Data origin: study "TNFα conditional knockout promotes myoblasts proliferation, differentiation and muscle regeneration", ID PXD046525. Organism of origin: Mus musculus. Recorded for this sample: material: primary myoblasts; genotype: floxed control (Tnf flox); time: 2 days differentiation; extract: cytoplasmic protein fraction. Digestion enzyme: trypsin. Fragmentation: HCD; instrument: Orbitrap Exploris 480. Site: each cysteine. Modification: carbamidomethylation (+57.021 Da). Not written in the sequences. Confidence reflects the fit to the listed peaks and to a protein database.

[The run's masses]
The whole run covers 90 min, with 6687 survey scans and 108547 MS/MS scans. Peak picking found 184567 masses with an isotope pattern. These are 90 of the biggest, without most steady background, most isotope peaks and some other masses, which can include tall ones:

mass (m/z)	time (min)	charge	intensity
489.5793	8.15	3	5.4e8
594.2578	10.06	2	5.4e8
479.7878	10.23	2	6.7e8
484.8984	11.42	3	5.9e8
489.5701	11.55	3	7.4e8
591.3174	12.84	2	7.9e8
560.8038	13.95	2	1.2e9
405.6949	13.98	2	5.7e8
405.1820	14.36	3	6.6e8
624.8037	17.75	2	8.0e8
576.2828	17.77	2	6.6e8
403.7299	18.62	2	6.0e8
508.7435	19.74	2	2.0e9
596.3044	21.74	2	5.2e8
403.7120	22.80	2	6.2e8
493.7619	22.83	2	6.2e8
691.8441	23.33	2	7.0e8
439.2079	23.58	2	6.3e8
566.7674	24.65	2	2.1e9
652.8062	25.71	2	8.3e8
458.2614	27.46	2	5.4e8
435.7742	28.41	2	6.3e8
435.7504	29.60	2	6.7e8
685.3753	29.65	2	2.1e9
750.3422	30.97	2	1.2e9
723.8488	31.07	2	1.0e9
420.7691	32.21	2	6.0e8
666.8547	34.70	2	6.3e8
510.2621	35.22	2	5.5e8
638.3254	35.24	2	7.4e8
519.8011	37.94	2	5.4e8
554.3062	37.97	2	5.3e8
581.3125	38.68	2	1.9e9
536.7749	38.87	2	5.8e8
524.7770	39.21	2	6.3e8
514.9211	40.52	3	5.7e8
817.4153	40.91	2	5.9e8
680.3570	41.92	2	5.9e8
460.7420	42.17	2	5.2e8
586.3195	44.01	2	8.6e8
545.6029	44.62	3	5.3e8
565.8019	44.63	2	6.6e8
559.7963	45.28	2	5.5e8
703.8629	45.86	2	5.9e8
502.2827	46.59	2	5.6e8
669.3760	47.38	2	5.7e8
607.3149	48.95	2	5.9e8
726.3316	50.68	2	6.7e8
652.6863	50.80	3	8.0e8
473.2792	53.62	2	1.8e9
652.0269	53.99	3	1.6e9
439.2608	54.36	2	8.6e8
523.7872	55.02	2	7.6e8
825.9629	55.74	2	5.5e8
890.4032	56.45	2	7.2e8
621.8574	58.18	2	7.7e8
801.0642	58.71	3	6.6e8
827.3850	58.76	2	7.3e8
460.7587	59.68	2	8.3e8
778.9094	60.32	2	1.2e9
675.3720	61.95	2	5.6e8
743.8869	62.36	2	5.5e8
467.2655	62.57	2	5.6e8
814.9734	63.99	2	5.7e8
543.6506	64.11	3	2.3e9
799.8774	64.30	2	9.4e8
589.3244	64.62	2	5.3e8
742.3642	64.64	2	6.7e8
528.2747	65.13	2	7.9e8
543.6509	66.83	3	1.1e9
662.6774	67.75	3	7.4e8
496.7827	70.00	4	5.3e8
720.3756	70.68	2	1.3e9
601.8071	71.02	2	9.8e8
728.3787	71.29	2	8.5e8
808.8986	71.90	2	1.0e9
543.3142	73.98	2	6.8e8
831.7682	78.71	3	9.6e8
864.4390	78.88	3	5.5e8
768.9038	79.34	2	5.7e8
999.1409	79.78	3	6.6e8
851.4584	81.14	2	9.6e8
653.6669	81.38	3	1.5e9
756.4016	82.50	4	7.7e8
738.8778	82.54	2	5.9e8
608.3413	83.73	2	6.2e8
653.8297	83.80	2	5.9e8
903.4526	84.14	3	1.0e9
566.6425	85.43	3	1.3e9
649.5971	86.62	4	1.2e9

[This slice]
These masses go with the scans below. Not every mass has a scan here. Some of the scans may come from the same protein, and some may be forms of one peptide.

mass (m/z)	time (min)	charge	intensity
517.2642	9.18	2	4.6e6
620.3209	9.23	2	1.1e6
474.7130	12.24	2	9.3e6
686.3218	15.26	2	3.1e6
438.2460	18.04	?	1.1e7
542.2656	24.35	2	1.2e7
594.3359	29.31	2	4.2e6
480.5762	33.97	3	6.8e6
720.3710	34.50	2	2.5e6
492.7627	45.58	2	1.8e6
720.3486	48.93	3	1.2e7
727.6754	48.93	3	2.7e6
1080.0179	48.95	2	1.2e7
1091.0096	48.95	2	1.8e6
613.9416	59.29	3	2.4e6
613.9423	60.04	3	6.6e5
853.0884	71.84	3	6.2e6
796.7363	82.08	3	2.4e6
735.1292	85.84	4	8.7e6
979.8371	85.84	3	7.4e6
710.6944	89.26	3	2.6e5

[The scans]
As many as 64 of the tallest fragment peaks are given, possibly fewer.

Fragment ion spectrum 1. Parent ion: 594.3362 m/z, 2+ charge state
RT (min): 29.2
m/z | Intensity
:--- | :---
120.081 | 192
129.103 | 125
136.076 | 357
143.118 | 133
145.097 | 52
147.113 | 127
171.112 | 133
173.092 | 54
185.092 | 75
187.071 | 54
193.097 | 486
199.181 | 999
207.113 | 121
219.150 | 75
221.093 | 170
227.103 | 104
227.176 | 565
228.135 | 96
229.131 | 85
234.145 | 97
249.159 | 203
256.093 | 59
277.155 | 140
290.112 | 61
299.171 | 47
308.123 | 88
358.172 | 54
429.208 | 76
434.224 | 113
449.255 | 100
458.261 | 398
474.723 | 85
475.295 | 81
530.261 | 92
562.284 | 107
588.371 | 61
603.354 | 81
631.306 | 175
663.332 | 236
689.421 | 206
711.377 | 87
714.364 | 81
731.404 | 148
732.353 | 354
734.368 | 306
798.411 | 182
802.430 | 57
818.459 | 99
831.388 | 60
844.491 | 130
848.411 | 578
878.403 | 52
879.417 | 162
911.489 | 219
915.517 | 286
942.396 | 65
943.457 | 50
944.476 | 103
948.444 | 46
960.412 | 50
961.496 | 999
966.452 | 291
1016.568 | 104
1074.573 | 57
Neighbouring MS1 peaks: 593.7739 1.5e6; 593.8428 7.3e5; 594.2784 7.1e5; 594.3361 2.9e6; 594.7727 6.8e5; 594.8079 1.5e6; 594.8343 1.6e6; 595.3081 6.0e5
What it could be: {"LILNATQAESK": 0.99}
Protein: 14-3-3 protein beta/alpha (Ywhab, Q9CQV8)
Annotation: 147.113 -> y1, 234.145 -> y2, 434.224 -> y4, 562.284 -> y5, 663.332 -> y6, 734.368 -> y7, 848.411 -> y8, 961.496 -> y9, 1074.573 -> y10, 227.176 -> b2, 129.103 -> y1-H2O, 831.388 -> y8-NH3, 944.476 -> y9-NH3, 199.181 -> a2, 299.171 -> int(LNA)

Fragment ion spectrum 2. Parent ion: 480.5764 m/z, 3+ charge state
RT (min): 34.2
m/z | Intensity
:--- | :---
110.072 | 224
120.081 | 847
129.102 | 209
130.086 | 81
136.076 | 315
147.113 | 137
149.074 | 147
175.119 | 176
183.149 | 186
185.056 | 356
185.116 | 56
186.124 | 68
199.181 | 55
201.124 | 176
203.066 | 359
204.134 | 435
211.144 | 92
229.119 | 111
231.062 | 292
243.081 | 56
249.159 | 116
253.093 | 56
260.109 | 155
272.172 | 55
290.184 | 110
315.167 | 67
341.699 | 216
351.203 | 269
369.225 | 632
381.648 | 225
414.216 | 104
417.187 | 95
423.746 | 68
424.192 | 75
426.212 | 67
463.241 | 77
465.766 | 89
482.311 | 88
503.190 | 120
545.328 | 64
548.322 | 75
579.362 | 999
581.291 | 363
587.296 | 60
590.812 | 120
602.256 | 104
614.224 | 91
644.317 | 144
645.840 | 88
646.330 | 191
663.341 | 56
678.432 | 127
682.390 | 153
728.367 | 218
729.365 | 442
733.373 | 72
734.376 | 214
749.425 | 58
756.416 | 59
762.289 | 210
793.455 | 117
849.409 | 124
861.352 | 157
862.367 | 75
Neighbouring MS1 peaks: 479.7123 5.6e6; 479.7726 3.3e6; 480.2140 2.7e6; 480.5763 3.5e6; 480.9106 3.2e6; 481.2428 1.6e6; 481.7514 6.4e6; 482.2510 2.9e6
What it could be: {"MQYSHDVPLPPR": 0.99}
Protein: Protein YIF1A (Yif1a, Q91XB7)
Annotation: 175.119 -> y1, 272.172 -> y2, 369.225 -> y3, 185.116 -> y3 2+, 482.311 -> y4, 579.362 -> y5, 290.184 -> y5 2+, 678.432 -> y6, 793.455 -> y7, 465.766 -> y8 2+, 590.812 -> y10 2+, 260.109 -> b2, 762.289 -> b6, 381.648 -> b6 2+, 861.352 -> b7, 645.840 -> y11-H2O 2+, 646.330 -> y11-NH3 2+, 243.081 -> b2-NH3, 503.190 -> int(YSHD), 110.072 -> imm(H), 136.076 -> imm(Y)

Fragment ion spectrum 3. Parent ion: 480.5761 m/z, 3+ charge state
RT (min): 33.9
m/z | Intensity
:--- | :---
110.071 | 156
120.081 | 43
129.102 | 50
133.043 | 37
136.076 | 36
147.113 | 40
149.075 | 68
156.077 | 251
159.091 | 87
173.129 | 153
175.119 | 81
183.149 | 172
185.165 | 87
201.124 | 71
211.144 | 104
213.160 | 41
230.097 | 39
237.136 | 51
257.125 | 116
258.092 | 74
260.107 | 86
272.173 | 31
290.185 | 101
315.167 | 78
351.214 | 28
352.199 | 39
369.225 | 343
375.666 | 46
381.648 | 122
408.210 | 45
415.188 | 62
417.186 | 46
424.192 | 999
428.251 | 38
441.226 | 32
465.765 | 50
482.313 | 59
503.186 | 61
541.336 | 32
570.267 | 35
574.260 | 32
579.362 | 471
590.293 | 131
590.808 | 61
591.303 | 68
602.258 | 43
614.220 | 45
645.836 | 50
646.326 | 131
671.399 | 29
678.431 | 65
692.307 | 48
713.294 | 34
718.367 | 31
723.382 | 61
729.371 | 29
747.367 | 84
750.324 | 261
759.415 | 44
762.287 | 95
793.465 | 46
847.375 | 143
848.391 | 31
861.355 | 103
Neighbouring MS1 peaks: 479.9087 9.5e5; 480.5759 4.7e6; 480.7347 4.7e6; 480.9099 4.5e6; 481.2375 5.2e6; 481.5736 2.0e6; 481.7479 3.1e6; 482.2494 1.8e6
Same precursor as scan 2 and at about the same time. Recurring here: scan 2's y3, y4, y5, y5 2+, y6, y7, y8 2+ and y10 2+.
What it could be: {"MQYSHDVPLPPR": 0.99}
Protein: Protein YIF1A (Yif1a, Q91XB7)
Annotation: 175.119 -> y1, 272.173 -> y2, 369.225 -> y3, 482.313 -> y4, 579.362 -> y5, 290.185 -> y5 2+, 678.431 -> y6, 793.465 -> y7, 465.765 -> y8 2+, 590.808 -> y10 2+, 260.107 -> b2, 762.287 -> b6, 381.648 -> b6 2+, 861.355 -> b7, 351.214 -> y3-H2O, 352.199 -> y3-NH3, 645.836 -> y11-H2O 2+, 646.326 -> y11-NH3 2+, 503.186 -> int(YSHD), 110.071 -> imm(H), 136.076 -> imm(Y)

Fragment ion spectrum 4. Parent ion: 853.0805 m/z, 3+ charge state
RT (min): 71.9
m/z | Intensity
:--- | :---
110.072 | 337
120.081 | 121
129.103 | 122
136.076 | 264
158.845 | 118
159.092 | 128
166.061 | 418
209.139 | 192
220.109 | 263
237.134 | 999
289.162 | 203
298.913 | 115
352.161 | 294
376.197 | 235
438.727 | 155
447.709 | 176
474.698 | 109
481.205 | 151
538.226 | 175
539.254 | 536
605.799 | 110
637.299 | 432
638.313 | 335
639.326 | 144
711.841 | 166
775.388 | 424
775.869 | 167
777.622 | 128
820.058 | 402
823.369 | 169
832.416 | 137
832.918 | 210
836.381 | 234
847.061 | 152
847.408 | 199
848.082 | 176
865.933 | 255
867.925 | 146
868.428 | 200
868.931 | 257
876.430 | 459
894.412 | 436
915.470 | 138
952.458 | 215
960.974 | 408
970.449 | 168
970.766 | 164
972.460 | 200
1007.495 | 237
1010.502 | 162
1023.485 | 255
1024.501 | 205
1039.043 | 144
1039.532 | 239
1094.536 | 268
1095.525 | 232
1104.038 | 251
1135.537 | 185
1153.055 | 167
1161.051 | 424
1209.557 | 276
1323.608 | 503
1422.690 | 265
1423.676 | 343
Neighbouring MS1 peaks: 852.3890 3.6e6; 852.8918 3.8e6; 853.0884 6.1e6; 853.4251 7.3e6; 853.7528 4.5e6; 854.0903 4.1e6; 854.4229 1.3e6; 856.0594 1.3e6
What it could be: {"VHDEGVWALQVNDAFTHVYSGGR": 0.99}
Protein: WD repeat-containing protein 48 (Wdr48, Q8BH57)
Annotation: 289.162 -> y3, 376.197 -> y4, 539.254 -> y5, 638.313 -> y6, 775.388 -> y7, 876.430 -> y8, 438.727 -> y8 2+, 1023.485 -> y9, 1094.536 -> y10, 1209.557 -> y11, 1323.608 -> y12, 1422.690 -> y13, 711.841 -> y13 2+, 775.869 -> y14 2+, 832.416 -> y15 2+, 867.925 -> y16 2+, 960.974 -> y17 2+, 1010.502 -> y18 2+, 1161.051 -> y21 2+, 820.058 -> y22 3+, 237.134 -> b2, 352.161 -> b3, 481.205 -> b4, 538.226 -> b5, 637.299 -> b6, 823.369 -> b7, 894.412 -> b8, 447.709 -> b8 2+, 1007.495 -> b9, 1135.537 -> b10, 952.458 -> y17-NH3 2+, 209.139 -> a2, 847.061 -> precursor-H2O 3+, 847.408 -> precursor-NH3 3+, 110.072 -> imm(H), 120.081 -> imm(F), 136.076 -> imm(Y), 159.092 -> imm(W), 832.918 -> y15 2+ M+1, 868.428 -> y16 2+ M+1, 868.931 -> y16 2+ M+2

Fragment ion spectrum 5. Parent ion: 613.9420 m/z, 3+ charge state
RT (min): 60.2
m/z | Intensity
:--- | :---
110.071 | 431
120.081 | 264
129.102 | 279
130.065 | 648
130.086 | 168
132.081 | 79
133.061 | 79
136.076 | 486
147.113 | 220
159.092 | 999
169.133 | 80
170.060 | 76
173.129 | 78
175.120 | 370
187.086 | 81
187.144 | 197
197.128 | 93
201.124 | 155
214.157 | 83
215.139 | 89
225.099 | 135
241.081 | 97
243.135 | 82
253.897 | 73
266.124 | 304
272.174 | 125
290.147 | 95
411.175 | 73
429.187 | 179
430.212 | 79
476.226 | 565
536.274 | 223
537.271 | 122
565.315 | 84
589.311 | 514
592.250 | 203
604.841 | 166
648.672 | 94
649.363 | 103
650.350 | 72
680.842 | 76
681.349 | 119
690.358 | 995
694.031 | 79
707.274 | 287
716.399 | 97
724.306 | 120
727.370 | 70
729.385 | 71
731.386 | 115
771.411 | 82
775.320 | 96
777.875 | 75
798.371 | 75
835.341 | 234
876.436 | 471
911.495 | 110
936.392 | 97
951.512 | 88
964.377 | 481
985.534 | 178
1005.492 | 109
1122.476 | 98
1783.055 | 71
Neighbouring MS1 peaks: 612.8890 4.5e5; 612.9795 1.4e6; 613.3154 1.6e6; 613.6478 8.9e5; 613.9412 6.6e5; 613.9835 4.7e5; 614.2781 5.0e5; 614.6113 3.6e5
What it could be: {"HQYYDQEWTLWDR": 0.99}
Protein: Ubiquitin-like modifier-activating enzyme 1 Y (Uba1y, P31254)
Annotation: 175.120 -> y1, 290.147 -> y2, 476.226 -> y3, 589.311 -> y4, 690.358 -> y5, 876.436 -> y6, 1005.492 -> y7, 266.124 -> b2, 429.187 -> b3, 592.250 -> b4, 707.274 -> b5, 835.341 -> b6, 964.377 -> b7, 430.212 -> y6-NH3 2+, 411.175 -> b3-H2O, 936.392 -> a7, 187.144 -> int(TL-CO), 197.128 -> int(TL-H2O), 215.139 -> int(TL), 110.071 -> imm(H), 136.076 -> imm(Y), 159.092 -> imm(W)

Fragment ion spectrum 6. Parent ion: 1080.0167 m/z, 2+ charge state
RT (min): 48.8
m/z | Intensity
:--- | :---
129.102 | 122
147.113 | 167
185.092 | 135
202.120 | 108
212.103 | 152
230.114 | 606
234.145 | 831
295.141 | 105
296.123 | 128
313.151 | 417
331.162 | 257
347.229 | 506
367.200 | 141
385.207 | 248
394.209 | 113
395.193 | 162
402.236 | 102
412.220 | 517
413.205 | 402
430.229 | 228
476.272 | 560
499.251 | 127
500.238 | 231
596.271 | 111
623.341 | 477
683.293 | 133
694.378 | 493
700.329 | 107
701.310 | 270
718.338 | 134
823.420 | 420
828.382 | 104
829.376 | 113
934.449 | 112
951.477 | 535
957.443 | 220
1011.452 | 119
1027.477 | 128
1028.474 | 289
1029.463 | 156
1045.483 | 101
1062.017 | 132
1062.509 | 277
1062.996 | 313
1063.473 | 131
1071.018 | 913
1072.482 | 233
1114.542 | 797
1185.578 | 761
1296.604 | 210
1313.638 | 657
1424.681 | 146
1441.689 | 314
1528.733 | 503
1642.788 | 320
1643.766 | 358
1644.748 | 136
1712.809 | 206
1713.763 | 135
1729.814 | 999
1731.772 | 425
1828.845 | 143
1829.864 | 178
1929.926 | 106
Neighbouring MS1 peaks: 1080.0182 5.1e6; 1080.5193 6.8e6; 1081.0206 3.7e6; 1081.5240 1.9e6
What it could be: {"QTTVSNSQQAYQEAFEISK": 0.99}
Protein: 14-3-3 protein beta/alpha (Ywhab, Q9CQV8)
Annotation: 147.113 -> y1, 234.145 -> y2, 347.229 -> y3, 476.272 -> y4, 623.341 -> y5, 694.378 -> y6, 823.420 -> y7, 951.477 -> y8, 1114.542 -> y9, 1185.578 -> y10, 1313.638 -> y11, 1441.689 -> y12, 1528.733 -> y13, 1729.814 -> y15, 1929.926 -> y17, 230.114 -> b2, 331.162 -> b3, 430.229 -> b4, 718.338 -> b7, 1045.483 -> b10, 129.102 -> y1-H2O, 934.449 -> y8-NH3, 1296.604 -> y11-NH3, 1424.681 -> y12-NH3, 212.103 -> b2-H2O, 313.151 -> b3-H2O, 412.220 -> b4-H2O, 413.205 -> b4-NH3, 499.251 -> b5-H2O, 500.238 -> b5-NH3, 700.329 -> b7-H2O, 701.310 -> b7-NH3, 828.382 -> b8-H2O, 829.376 -> b8-NH3, 1027.477 -> b10-H2O, 1028.474 -> b10-NH3, 202.120 -> a2, 402.236 -> a4, 1071.018 -> precursor-H2O 2+

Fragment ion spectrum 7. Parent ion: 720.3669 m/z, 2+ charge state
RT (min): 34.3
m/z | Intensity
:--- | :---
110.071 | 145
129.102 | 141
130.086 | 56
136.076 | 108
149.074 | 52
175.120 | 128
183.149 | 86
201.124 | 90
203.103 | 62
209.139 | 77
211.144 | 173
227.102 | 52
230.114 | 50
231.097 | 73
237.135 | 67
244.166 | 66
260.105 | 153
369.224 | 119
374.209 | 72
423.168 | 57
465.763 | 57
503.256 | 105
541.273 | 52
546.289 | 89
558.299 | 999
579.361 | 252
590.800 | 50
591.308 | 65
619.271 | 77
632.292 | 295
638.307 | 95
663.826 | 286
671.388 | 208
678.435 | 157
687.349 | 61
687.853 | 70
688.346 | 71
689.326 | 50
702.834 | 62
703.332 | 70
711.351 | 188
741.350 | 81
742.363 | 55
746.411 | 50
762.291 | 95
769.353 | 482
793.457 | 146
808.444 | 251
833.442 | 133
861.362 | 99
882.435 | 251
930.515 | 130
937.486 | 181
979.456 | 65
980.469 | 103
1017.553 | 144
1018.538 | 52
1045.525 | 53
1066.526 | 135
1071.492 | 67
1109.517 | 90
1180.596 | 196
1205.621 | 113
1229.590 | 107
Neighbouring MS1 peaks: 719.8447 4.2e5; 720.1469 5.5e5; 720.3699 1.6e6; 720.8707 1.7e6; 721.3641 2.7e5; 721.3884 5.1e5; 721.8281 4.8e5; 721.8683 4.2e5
Same neutral mass as scan 2, at another charge and at about the same time. Shared peaks include that scan's b7, y1, y3, y5, y6, y7, y8 2+ and y10 2+.
What it could be: {"MQYSHDVPLPPR": 0.90}
Protein: Protein YIF1A (Yif1a, Q91XB7)
Annotation: 175.120 -> y1, 369.224 -> y3, 579.361 -> y5, 678.435 -> y6, 793.457 -> y7, 930.515 -> y8, 465.763 -> y8 2+, 1017.553 -> y9, 1180.596 -> y10, 590.800 -> y10 2+, 260.105 -> b2, 423.168 -> b3, 762.291 -> b6, 861.362 -> b7, 1071.492 -> b9, 711.351 -> precursor-H2O 2+, 110.071 -> imm(H), 136.076 -> imm(Y)

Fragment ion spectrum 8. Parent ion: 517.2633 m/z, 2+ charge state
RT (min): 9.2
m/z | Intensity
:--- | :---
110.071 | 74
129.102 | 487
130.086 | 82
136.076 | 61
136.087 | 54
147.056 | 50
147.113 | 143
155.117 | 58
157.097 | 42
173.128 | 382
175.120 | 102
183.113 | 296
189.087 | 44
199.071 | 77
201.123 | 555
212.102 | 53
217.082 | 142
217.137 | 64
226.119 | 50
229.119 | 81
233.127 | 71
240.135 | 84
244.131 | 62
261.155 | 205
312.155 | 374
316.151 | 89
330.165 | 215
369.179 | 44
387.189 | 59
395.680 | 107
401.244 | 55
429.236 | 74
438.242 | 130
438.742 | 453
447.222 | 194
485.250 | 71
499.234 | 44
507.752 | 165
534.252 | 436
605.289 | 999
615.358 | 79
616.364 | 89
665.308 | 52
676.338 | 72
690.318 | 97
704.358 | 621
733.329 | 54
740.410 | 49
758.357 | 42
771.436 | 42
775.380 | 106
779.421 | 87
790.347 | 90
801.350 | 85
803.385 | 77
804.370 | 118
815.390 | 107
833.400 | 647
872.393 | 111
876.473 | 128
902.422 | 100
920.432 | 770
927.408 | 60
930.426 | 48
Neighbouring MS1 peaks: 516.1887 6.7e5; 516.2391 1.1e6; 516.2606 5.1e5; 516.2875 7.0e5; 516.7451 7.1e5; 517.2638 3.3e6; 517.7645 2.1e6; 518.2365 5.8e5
What it could be: {"LSEVASGENK": 0.99}
Protein: 14-3-3 protein beta/alpha (Ywhab, Q9CQV8)
Annotation: 147.113 -> y1, 261.155 -> y2, 447.222 -> y4, 534.252 -> y5, 605.289 -> y6, 704.358 -> y7, 833.400 -> y8, 920.432 -> y9, 201.123 -> b2, 330.165 -> b3, 429.236 -> b4, 129.102 -> y1-H2O, 130.086 -> y1-NH3, 244.131 -> y2-NH3, 815.390 -> y8-H2O, 902.422 -> y9-H2O, 183.113 -> b2-H2O, 312.155 -> b3-H2O, 173.128 -> a2, 189.087 -> int(SE-CO), 199.071 -> int(SE-H2O), 217.082 -> int(SE), 229.119 -> int(EV), 316.151 -> int(SEV), 387.189 -> int(SEVA)

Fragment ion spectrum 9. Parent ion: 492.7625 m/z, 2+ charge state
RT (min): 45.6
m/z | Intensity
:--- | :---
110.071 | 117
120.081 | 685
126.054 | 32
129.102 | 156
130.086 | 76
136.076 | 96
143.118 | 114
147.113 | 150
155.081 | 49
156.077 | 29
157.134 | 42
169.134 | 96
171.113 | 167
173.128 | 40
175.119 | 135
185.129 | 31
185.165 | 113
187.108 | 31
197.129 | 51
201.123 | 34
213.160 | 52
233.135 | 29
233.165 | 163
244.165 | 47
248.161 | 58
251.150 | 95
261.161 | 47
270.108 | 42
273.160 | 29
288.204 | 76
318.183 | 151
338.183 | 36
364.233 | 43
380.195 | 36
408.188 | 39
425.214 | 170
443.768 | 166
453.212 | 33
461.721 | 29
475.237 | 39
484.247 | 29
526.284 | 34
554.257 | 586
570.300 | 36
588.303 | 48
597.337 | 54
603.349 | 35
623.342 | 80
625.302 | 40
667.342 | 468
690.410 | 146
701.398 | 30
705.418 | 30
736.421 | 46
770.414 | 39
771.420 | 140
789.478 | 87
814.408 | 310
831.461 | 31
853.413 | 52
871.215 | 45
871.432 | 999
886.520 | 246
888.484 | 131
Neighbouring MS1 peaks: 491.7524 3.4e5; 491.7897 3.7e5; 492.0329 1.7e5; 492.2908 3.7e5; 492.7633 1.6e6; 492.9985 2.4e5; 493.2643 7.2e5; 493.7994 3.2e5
What it could be: unassigned

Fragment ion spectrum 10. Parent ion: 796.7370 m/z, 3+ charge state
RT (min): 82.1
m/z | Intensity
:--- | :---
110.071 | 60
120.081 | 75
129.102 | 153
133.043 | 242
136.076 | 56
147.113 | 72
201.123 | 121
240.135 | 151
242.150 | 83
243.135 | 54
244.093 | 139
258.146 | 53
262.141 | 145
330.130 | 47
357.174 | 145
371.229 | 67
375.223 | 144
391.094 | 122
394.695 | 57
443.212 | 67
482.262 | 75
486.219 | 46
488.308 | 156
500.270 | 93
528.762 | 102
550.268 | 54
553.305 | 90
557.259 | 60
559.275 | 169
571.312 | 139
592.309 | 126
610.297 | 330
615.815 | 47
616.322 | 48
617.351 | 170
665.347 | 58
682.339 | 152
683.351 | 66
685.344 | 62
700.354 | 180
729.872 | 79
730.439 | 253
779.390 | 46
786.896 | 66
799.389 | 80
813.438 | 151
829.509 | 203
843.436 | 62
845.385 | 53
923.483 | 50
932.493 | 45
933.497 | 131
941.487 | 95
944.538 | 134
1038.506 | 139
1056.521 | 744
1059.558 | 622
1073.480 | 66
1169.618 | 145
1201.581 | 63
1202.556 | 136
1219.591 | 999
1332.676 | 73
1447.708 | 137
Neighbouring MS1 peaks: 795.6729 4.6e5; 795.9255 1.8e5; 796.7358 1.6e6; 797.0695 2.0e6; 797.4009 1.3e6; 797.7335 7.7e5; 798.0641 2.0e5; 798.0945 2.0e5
What it could be: {"EKIEAELQDICN[Deamidated]DVLELLDK": 0.99}
Protein: 14-3-3 protein beta/alpha (Ywhab, Q9CQV8)
Annotation: 147.113 -> y1, 262.141 -> y2, 375.223 -> y3, 488.308 -> y4, 617.351 -> y5, 730.439 -> y6, 829.509 -> y7, 944.538 -> y8, 1059.558 -> y9, 1219.591 -> y10, 610.297 -> y10 2+, 1332.676 -> y11, 1447.708 -> y12, 258.146 -> b2, 371.229 -> b3, 500.270 -> b4, 571.312 -> b5, 700.354 -> b6, 813.438 -> b7, 941.487 -> b8, 1056.521 -> b9, 528.762 -> b9 2+, 1169.618 -> b10, 129.102 -> y1-H2O, 1201.581 -> y10-H2O, 1202.556 -> y10-NH3, 779.390 -> y13-H2O 2+, 240.135 -> b2-H2O, 482.262 -> b4-H2O, 553.305 -> b5-H2O, 682.339 -> b6-H2O, 923.483 -> b8-H2O, 1038.506 -> b9-H2O, 242.150 -> int(LQ), 243.135 -> int(IE), 244.093 -> int(QD), 330.130 -> int(EAE), 391.094 -> int(CN[Deamidated]D), 443.212 -> int(IEAE), 486.219 -> int(ELQD), 133.043 -> imm(C(cam))

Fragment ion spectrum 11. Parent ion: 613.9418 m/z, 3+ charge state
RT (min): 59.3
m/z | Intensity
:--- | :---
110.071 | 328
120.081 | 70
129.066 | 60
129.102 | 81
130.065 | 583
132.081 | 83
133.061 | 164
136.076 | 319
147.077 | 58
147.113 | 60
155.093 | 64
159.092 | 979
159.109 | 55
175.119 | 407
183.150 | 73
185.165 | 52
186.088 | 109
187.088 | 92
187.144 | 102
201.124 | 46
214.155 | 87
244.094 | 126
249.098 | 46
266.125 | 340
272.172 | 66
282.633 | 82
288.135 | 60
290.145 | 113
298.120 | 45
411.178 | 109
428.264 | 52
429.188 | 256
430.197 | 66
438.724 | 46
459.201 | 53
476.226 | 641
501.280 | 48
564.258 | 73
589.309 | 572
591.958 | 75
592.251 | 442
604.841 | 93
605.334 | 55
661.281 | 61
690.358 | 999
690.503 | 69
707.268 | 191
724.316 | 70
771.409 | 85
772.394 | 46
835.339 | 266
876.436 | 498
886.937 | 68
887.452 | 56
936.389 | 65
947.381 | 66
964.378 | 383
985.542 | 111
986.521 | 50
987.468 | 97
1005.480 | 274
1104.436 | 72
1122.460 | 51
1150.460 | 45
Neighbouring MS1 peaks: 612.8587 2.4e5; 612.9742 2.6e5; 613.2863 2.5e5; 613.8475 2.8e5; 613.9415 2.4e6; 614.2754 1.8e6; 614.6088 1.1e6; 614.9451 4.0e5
Same precursor as scan 5. Shared peaks include scan 5's b7, y1, y2, y3, y4, y5, y6 and y7.
What it could be: {"HQYYDQEWTLWDR": 0.99}
Protein: Ubiquitin-like modifier-activating enzyme 1 Y (Uba1y, P31254)
Annotation: 175.119 -> y1, 290.145 -> y2, 476.226 -> y3, 589.309 -> y4, 690.358 -> y5, 876.436 -> y6, 438.724 -> y6 2+, 1005.480 -> y7, 266.125 -> b2, 429.188 -> b3, 592.251 -> b4, 835.339 -> b6, 964.378 -> b7, 1150.460 -> b8, 459.201 -> y3-NH3, 987.468 -> y7-H2O, 249.098 -> b2-NH3, 411.178 -> b3-H2O, 564.258 -> a4, 936.389 -> a7, 1122.460 -> a8, 244.094 -> int(DQ), 288.135 -> int(WT), 110.071 -> imm(H), 136.076 -> imm(Y), 159.092 -> imm(W)

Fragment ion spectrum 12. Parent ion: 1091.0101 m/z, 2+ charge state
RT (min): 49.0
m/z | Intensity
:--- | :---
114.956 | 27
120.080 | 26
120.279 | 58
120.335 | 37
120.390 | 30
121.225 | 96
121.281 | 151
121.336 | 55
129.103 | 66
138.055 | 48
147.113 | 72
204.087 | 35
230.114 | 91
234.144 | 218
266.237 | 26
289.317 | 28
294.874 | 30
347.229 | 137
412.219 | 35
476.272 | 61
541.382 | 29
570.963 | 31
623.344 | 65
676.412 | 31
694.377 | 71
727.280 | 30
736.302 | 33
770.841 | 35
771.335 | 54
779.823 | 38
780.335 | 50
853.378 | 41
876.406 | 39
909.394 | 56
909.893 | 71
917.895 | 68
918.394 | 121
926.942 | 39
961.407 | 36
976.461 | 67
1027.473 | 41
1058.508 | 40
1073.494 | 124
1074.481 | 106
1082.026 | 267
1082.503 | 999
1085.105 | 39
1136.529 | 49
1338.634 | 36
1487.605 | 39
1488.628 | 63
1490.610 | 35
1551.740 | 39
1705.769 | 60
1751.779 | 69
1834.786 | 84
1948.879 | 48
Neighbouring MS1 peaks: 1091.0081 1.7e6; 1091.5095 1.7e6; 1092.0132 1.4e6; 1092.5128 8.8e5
Against scan 6, the neutral mass is about 21.99 Da heavier. Shared peaks include scan 6's b2, y1, y2, y3, y4, y5 and y6. Moved by the same mass: scan 6's y9 to 1136.529, y15 to 1751.779.
What it could be: {"QTTVSNSQQAYQEAFEISK and a sodium ion in place of a proton (+21.982 Da), position not fixed by the fragments": 0.90}
Protein: 14-3-3 protein beta/alpha (Ywhab, Q9CQV8)
Annotation: 147.113 -> y1, 234.144 -> y2, 347.229 -> y3, 476.272 -> y4, 623.344 -> y5, 694.377 -> y6, 1136.529 -> y9, 1751.779 -> y15, 876.406 -> y15 2+, 976.461 -> y17 2+, 230.114 -> b2, 1705.769 -> b15, 1834.786 -> b16, 129.103 -> y1-H2O, 412.219 -> b4-H2O, 1027.473 -> b10-H2O, 1082.503 -> precursor-NH3 2+, 120.080 -> imm(F)

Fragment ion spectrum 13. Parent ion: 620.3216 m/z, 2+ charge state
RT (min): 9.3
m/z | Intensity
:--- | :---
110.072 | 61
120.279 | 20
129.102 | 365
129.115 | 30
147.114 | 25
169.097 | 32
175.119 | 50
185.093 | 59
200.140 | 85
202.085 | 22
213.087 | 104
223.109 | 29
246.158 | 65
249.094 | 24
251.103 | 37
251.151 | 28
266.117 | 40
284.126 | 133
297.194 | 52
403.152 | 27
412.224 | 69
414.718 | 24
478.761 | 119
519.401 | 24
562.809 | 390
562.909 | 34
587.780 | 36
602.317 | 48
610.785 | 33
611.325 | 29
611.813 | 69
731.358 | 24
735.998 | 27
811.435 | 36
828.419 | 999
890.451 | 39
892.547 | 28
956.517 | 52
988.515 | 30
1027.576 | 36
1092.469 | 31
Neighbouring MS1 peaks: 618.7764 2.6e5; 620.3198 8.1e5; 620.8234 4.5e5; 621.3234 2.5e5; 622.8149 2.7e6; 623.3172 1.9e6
What it could be: {"DPAKPEQVEAR": 0.99}
Protein: Perilipin-3 (Plin3, Q9DBG5)
Annotation: 175.119 -> y1, 246.158 -> y2, 602.317 -> y5, 731.358 -> y6, 828.419 -> y7, 414.718 -> y7 2+, 956.517 -> y8, 478.761 -> y8 2+, 562.809 -> y10 2+, 213.087 -> b2, 284.126 -> b3, 412.224 -> b4, 266.117 -> b3-H2O, 185.093 -> a2, 611.325 -> precursor-H2O 2+, 611.813 -> precursor-NH3 2+, 169.097 -> int(PA), 200.140 -> int(AK), 297.194 -> int(PAK), 129.115 -> imm(R)

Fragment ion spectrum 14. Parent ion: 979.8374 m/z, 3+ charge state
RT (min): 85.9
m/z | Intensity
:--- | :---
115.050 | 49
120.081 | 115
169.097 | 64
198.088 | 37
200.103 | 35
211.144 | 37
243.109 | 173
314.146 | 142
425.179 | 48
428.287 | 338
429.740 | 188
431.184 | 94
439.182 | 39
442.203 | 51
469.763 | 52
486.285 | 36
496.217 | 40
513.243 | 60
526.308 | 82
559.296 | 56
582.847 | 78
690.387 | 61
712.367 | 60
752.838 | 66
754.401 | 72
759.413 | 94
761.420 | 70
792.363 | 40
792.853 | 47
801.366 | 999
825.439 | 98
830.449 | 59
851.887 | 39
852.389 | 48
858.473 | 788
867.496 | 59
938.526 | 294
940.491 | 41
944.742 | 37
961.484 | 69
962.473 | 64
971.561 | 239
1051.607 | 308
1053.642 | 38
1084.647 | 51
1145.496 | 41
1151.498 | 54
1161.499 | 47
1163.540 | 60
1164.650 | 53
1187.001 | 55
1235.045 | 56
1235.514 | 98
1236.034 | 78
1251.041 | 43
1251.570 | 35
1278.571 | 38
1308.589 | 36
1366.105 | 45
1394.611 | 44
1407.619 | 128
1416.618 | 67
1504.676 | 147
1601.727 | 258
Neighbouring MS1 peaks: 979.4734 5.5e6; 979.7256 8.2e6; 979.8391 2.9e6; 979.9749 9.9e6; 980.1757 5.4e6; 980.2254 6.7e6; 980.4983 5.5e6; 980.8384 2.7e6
What it could be: {"LPLTEAELALIATPPEDSDMASLQQQR": 0.99}
Protein: Perilipin-3 (Plin3, Q9DBG5)
Annotation: 559.296 -> y4, 759.413 -> y6, 830.449 -> y7, 961.484 -> y8, 1163.540 -> y10, 1278.571 -> y11, 1407.619 -> y12, 1504.676 -> y13, 752.838 -> y13 2+, 1601.727 -> y14, 801.366 -> y14 2+, 851.887 -> y15 2+, 211.144 -> b2, 754.401 -> b7, 867.496 -> b8, 938.526 -> b9, 1051.607 -> b10, 792.363 -> y14-H2O 2+, 792.853 -> y14-NH3 2+, 439.182 -> int(PPED), 852.389 -> y15 2+ M+1
Apparently also in the isolation window: GGQAQATQGYLEDEHAGAHAEEAFFNTILPAFDPALK, 4+, precursor 979.47. Ions: 115.050 -> b2, 243.109 -> b3, 314.146 -> b4, 428.287 -> y4, 442.203 -> b5, 513.243 -> b6, 690.387 -> y6, 761.420 -> y7, 858.473 -> y8, 971.561 -> y9, 1084.647 -> y10

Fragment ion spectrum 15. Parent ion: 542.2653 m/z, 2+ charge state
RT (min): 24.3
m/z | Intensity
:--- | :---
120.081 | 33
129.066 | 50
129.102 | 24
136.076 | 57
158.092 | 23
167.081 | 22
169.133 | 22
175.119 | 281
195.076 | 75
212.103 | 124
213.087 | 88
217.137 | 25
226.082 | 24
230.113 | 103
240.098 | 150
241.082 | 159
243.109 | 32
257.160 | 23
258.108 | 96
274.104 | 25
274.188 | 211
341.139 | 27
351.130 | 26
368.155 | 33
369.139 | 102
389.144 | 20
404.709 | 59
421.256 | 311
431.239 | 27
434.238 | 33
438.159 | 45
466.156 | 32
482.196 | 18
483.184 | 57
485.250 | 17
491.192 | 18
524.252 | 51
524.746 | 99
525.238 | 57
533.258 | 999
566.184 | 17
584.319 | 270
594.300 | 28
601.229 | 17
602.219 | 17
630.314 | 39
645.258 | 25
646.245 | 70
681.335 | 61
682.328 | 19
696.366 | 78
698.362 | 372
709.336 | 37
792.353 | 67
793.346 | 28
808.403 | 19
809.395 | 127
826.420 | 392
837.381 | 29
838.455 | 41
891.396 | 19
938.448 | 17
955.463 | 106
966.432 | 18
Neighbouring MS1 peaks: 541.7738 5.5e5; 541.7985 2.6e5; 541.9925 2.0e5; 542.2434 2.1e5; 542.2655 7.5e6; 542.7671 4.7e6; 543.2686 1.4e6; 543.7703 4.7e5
What it could be: {"QEQNYFVR": 0.99}
Protein: Perilipin-3 (Plin3, Q9DBG5)
Annotation: 175.119 -> y1, 274.188 -> y2, 421.256 -> y3, 584.319 -> y4, 698.362 -> y5, 826.420 -> y6, 955.463 -> y7, 258.108 -> b2, 158.092 -> y1-NH3, 257.160 -> y2-NH3, 681.335 -> y5-NH3, 809.395 -> y6-NH3, 240.098 -> b2-H2O, 241.082 -> b2-NH3, 368.155 -> b3-H2O, 369.139 -> b3-NH3, 482.196 -> b4-H2O, 483.184 -> b4-NH3, 645.258 -> b5-H2O, 646.245 -> b5-NH3, 891.396 -> b7-H2O, 230.113 -> a2, 533.258 -> precursor-H2O 2+, 243.109 -> int(QN), 524.252 -> int(NYFV), 120.081 -> imm(F), 136.076 -> imm(Y)

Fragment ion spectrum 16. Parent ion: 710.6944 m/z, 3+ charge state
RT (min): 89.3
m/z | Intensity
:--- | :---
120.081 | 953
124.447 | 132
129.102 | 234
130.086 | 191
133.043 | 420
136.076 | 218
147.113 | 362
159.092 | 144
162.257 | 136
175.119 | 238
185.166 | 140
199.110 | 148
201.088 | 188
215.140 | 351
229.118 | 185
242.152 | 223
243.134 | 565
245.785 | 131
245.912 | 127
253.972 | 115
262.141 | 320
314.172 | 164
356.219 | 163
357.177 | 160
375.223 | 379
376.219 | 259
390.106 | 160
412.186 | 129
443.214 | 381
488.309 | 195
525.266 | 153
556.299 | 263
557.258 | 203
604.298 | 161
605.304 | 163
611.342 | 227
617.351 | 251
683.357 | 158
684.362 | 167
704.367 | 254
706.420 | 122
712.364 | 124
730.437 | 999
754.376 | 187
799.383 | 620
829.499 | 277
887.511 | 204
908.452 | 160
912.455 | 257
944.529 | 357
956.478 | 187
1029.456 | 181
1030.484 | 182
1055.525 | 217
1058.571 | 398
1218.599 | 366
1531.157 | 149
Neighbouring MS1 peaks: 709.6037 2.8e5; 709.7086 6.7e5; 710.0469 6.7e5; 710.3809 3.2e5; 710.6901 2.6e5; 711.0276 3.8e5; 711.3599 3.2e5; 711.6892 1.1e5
Relative to scan 10, this peptide measures about 258.13 Da lighter. Shared peaks include that scan's y1, y2, y3, y4, y5, y6, y7 and y8.
What it could be: {"IEAELQDICNDVLELLDK": 0.99}
Protein: 14-3-3 protein beta/alpha (Ywhab, Q9CQV8)
Annotation: 147.113 -> y1, 262.141 -> y2, 375.223 -> y3, 488.309 -> y4, 617.351 -> y5, 730.437 -> y6, 829.499 -> y7, 944.529 -> y8, 1058.571 -> y9, 1218.599 -> y10, 243.134 -> b2, 314.172 -> b3, 443.214 -> b4, 556.299 -> b5, 684.362 -> b6, 799.383 -> b7, 912.455 -> b8, 129.102 -> y1-H2O, 130.086 -> y1-NH3, 215.140 -> a2, 201.088 -> int(EA), 229.118 -> int(DI), 242.152 -> int(LQ), 356.219 -> int(LEL), 357.177 -> int(LQD), 390.106 -> int(CND), 133.043 -> imm(C(cam))

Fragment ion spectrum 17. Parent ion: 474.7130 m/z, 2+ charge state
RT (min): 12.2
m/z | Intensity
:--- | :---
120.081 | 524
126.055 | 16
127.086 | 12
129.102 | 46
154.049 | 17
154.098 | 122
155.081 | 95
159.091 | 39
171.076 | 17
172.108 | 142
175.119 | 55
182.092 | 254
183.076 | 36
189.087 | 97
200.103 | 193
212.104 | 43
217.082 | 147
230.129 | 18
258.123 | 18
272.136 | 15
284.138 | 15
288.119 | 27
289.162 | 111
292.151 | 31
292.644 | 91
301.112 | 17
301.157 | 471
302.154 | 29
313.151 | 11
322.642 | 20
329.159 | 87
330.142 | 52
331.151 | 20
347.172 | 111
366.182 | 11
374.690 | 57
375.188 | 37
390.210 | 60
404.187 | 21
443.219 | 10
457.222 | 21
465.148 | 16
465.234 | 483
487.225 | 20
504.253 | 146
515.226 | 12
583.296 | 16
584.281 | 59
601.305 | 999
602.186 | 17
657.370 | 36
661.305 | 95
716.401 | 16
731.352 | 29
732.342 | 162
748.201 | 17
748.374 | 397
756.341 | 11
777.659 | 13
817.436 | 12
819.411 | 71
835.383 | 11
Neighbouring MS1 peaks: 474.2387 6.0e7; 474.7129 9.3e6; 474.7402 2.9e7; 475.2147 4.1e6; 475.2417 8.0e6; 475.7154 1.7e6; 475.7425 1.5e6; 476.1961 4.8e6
What it could be: {"SEAWADNR": 0.90}
Protein: Perilipin-3 (Plin3, Q9DBG5)
Annotation: 175.119 -> y1, 289.162 -> y2, 404.187 -> y3, 661.305 -> y5, 732.342 -> y6, 217.082 -> b2, 288.119 -> b3, 272.136 -> y2-NH3, 322.642 -> y5-NH3 2+, 189.087 -> a2, 159.091 -> imm(W)
Apparently also in the isolation window: QAFPNTNR, 2+, precursor 474.24. Ions: 200.103 -> b2, 347.172 -> b3, 390.210 -> y3, 504.253 -> y4, 601.305 -> y5, 748.374 -> y6, 819.411 -> y7

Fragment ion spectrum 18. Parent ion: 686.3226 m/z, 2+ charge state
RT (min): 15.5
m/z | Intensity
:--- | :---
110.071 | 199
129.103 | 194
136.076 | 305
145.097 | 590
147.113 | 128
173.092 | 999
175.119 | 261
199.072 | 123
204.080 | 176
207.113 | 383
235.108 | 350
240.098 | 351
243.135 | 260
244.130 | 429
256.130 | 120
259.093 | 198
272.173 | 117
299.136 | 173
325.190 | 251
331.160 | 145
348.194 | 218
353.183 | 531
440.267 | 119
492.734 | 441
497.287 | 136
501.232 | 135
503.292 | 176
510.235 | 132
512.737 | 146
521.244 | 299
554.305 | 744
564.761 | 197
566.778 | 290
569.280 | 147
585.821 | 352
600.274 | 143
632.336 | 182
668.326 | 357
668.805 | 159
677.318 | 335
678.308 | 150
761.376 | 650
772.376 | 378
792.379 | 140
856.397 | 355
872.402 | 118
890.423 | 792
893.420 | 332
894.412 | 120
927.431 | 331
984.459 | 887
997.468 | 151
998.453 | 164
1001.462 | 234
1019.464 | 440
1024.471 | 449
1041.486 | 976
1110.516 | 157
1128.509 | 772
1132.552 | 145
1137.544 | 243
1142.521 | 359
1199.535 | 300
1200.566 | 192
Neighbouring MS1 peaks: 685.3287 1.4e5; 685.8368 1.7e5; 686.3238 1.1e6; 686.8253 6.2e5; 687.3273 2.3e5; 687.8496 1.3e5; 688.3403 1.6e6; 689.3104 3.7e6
What it could be: {"TAASGPDSMGGPAPR": 0.99}
Protein: Protein YIF1A (Yif1a, Q91XB7)
Annotation: 175.119 -> y1, 272.173 -> y2, 440.267 -> y4, 497.287 -> y5, 554.305 -> y6, 772.376 -> y8, 984.459 -> y10, 492.734 -> y10 2+, 1041.486 -> y11, 521.244 -> y11 2+, 1128.509 -> y12, 564.761 -> y12 2+, 1199.535 -> y13, 173.092 -> b2, 244.130 -> b3, 331.160 -> b4, 600.274 -> b7, 668.326 -> y7-NH3, 1024.471 -> y11-NH3, 512.737 -> y11-NH3 2+, 1110.516 -> y12-H2O, 145.097 -> a2, 677.318 -> precursor-H2O 2+

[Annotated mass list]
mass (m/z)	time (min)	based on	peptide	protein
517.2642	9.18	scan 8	LSEVASGENK	Ywhab
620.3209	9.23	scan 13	DPAKPEQVEAR	Plin3
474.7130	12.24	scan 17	SEAWADNR	Plin3
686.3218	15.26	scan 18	TAASGPDSMGGPAPR	Yif1a
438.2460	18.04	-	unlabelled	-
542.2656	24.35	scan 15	QEQNYFVR	Plin3
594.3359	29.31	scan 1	LILNATQAESK	Ywhab
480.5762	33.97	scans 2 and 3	MQYSHDVPLPPR	Yif1a
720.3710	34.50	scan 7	MQYSHDVPLPPR	Yif1a
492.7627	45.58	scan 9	unlabelled	-
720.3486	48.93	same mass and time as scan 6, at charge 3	QTTVSNSQQAYQEAFEISK	Ywhab
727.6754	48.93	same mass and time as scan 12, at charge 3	QTTVSNSQQAYQEAFEISK with a sodium ion in place of a proton (+21.982 Da) (unlocalised)	Ywhab
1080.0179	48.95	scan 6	QTTVSNSQQAYQEAFEISK	Ywhab
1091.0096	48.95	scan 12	QTTVSNSQQAYQEAFEISK with a sodium ion in place of a proton (+21.982 Da); the site is not settled	Ywhab
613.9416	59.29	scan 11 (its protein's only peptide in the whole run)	HQYYDQEWTLWDR	Uba1y (rests on one peptide)
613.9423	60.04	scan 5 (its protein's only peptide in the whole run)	HQYYDQEWTLWDR	Uba1y (rests on one peptide)
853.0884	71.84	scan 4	VHDEGVWALQVNDAFTHVYSGGR	Wdr48
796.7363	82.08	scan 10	EKIEAELQDICN[Deamidated]DVLELLDK	Ywhab
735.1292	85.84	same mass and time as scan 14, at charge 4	LPLTEAELALIATPPEDSDMASLQQQR	Plin3
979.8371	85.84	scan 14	LPLTEAELALIATPPEDSDMASLQQQR	Plin3
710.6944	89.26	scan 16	IEAELQDICNDVLELLDK	Ywhab

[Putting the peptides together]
- Scans 1, 6, 8, 10, 12 and 16: 5 peptides of 14-3-3 protein beta/alpha (Ywhab, Q9CQV8). These scans cover residues 86-105, 107-117 and 131-159 of its 246 residues.
- Scans 2, 3, 7 and 18: 2 peptides of Protein YIF1A (Yif1a, Q91XB7). These scans cover residues 120-131 and 251-265 of its 293 residues.
- Scans 13, 14, 15 and 17: 4 peptides of Perilipin-3 (Plin3, Q9DBG5). These scans cover residues 200-242 and 319-329 of its 437 residues.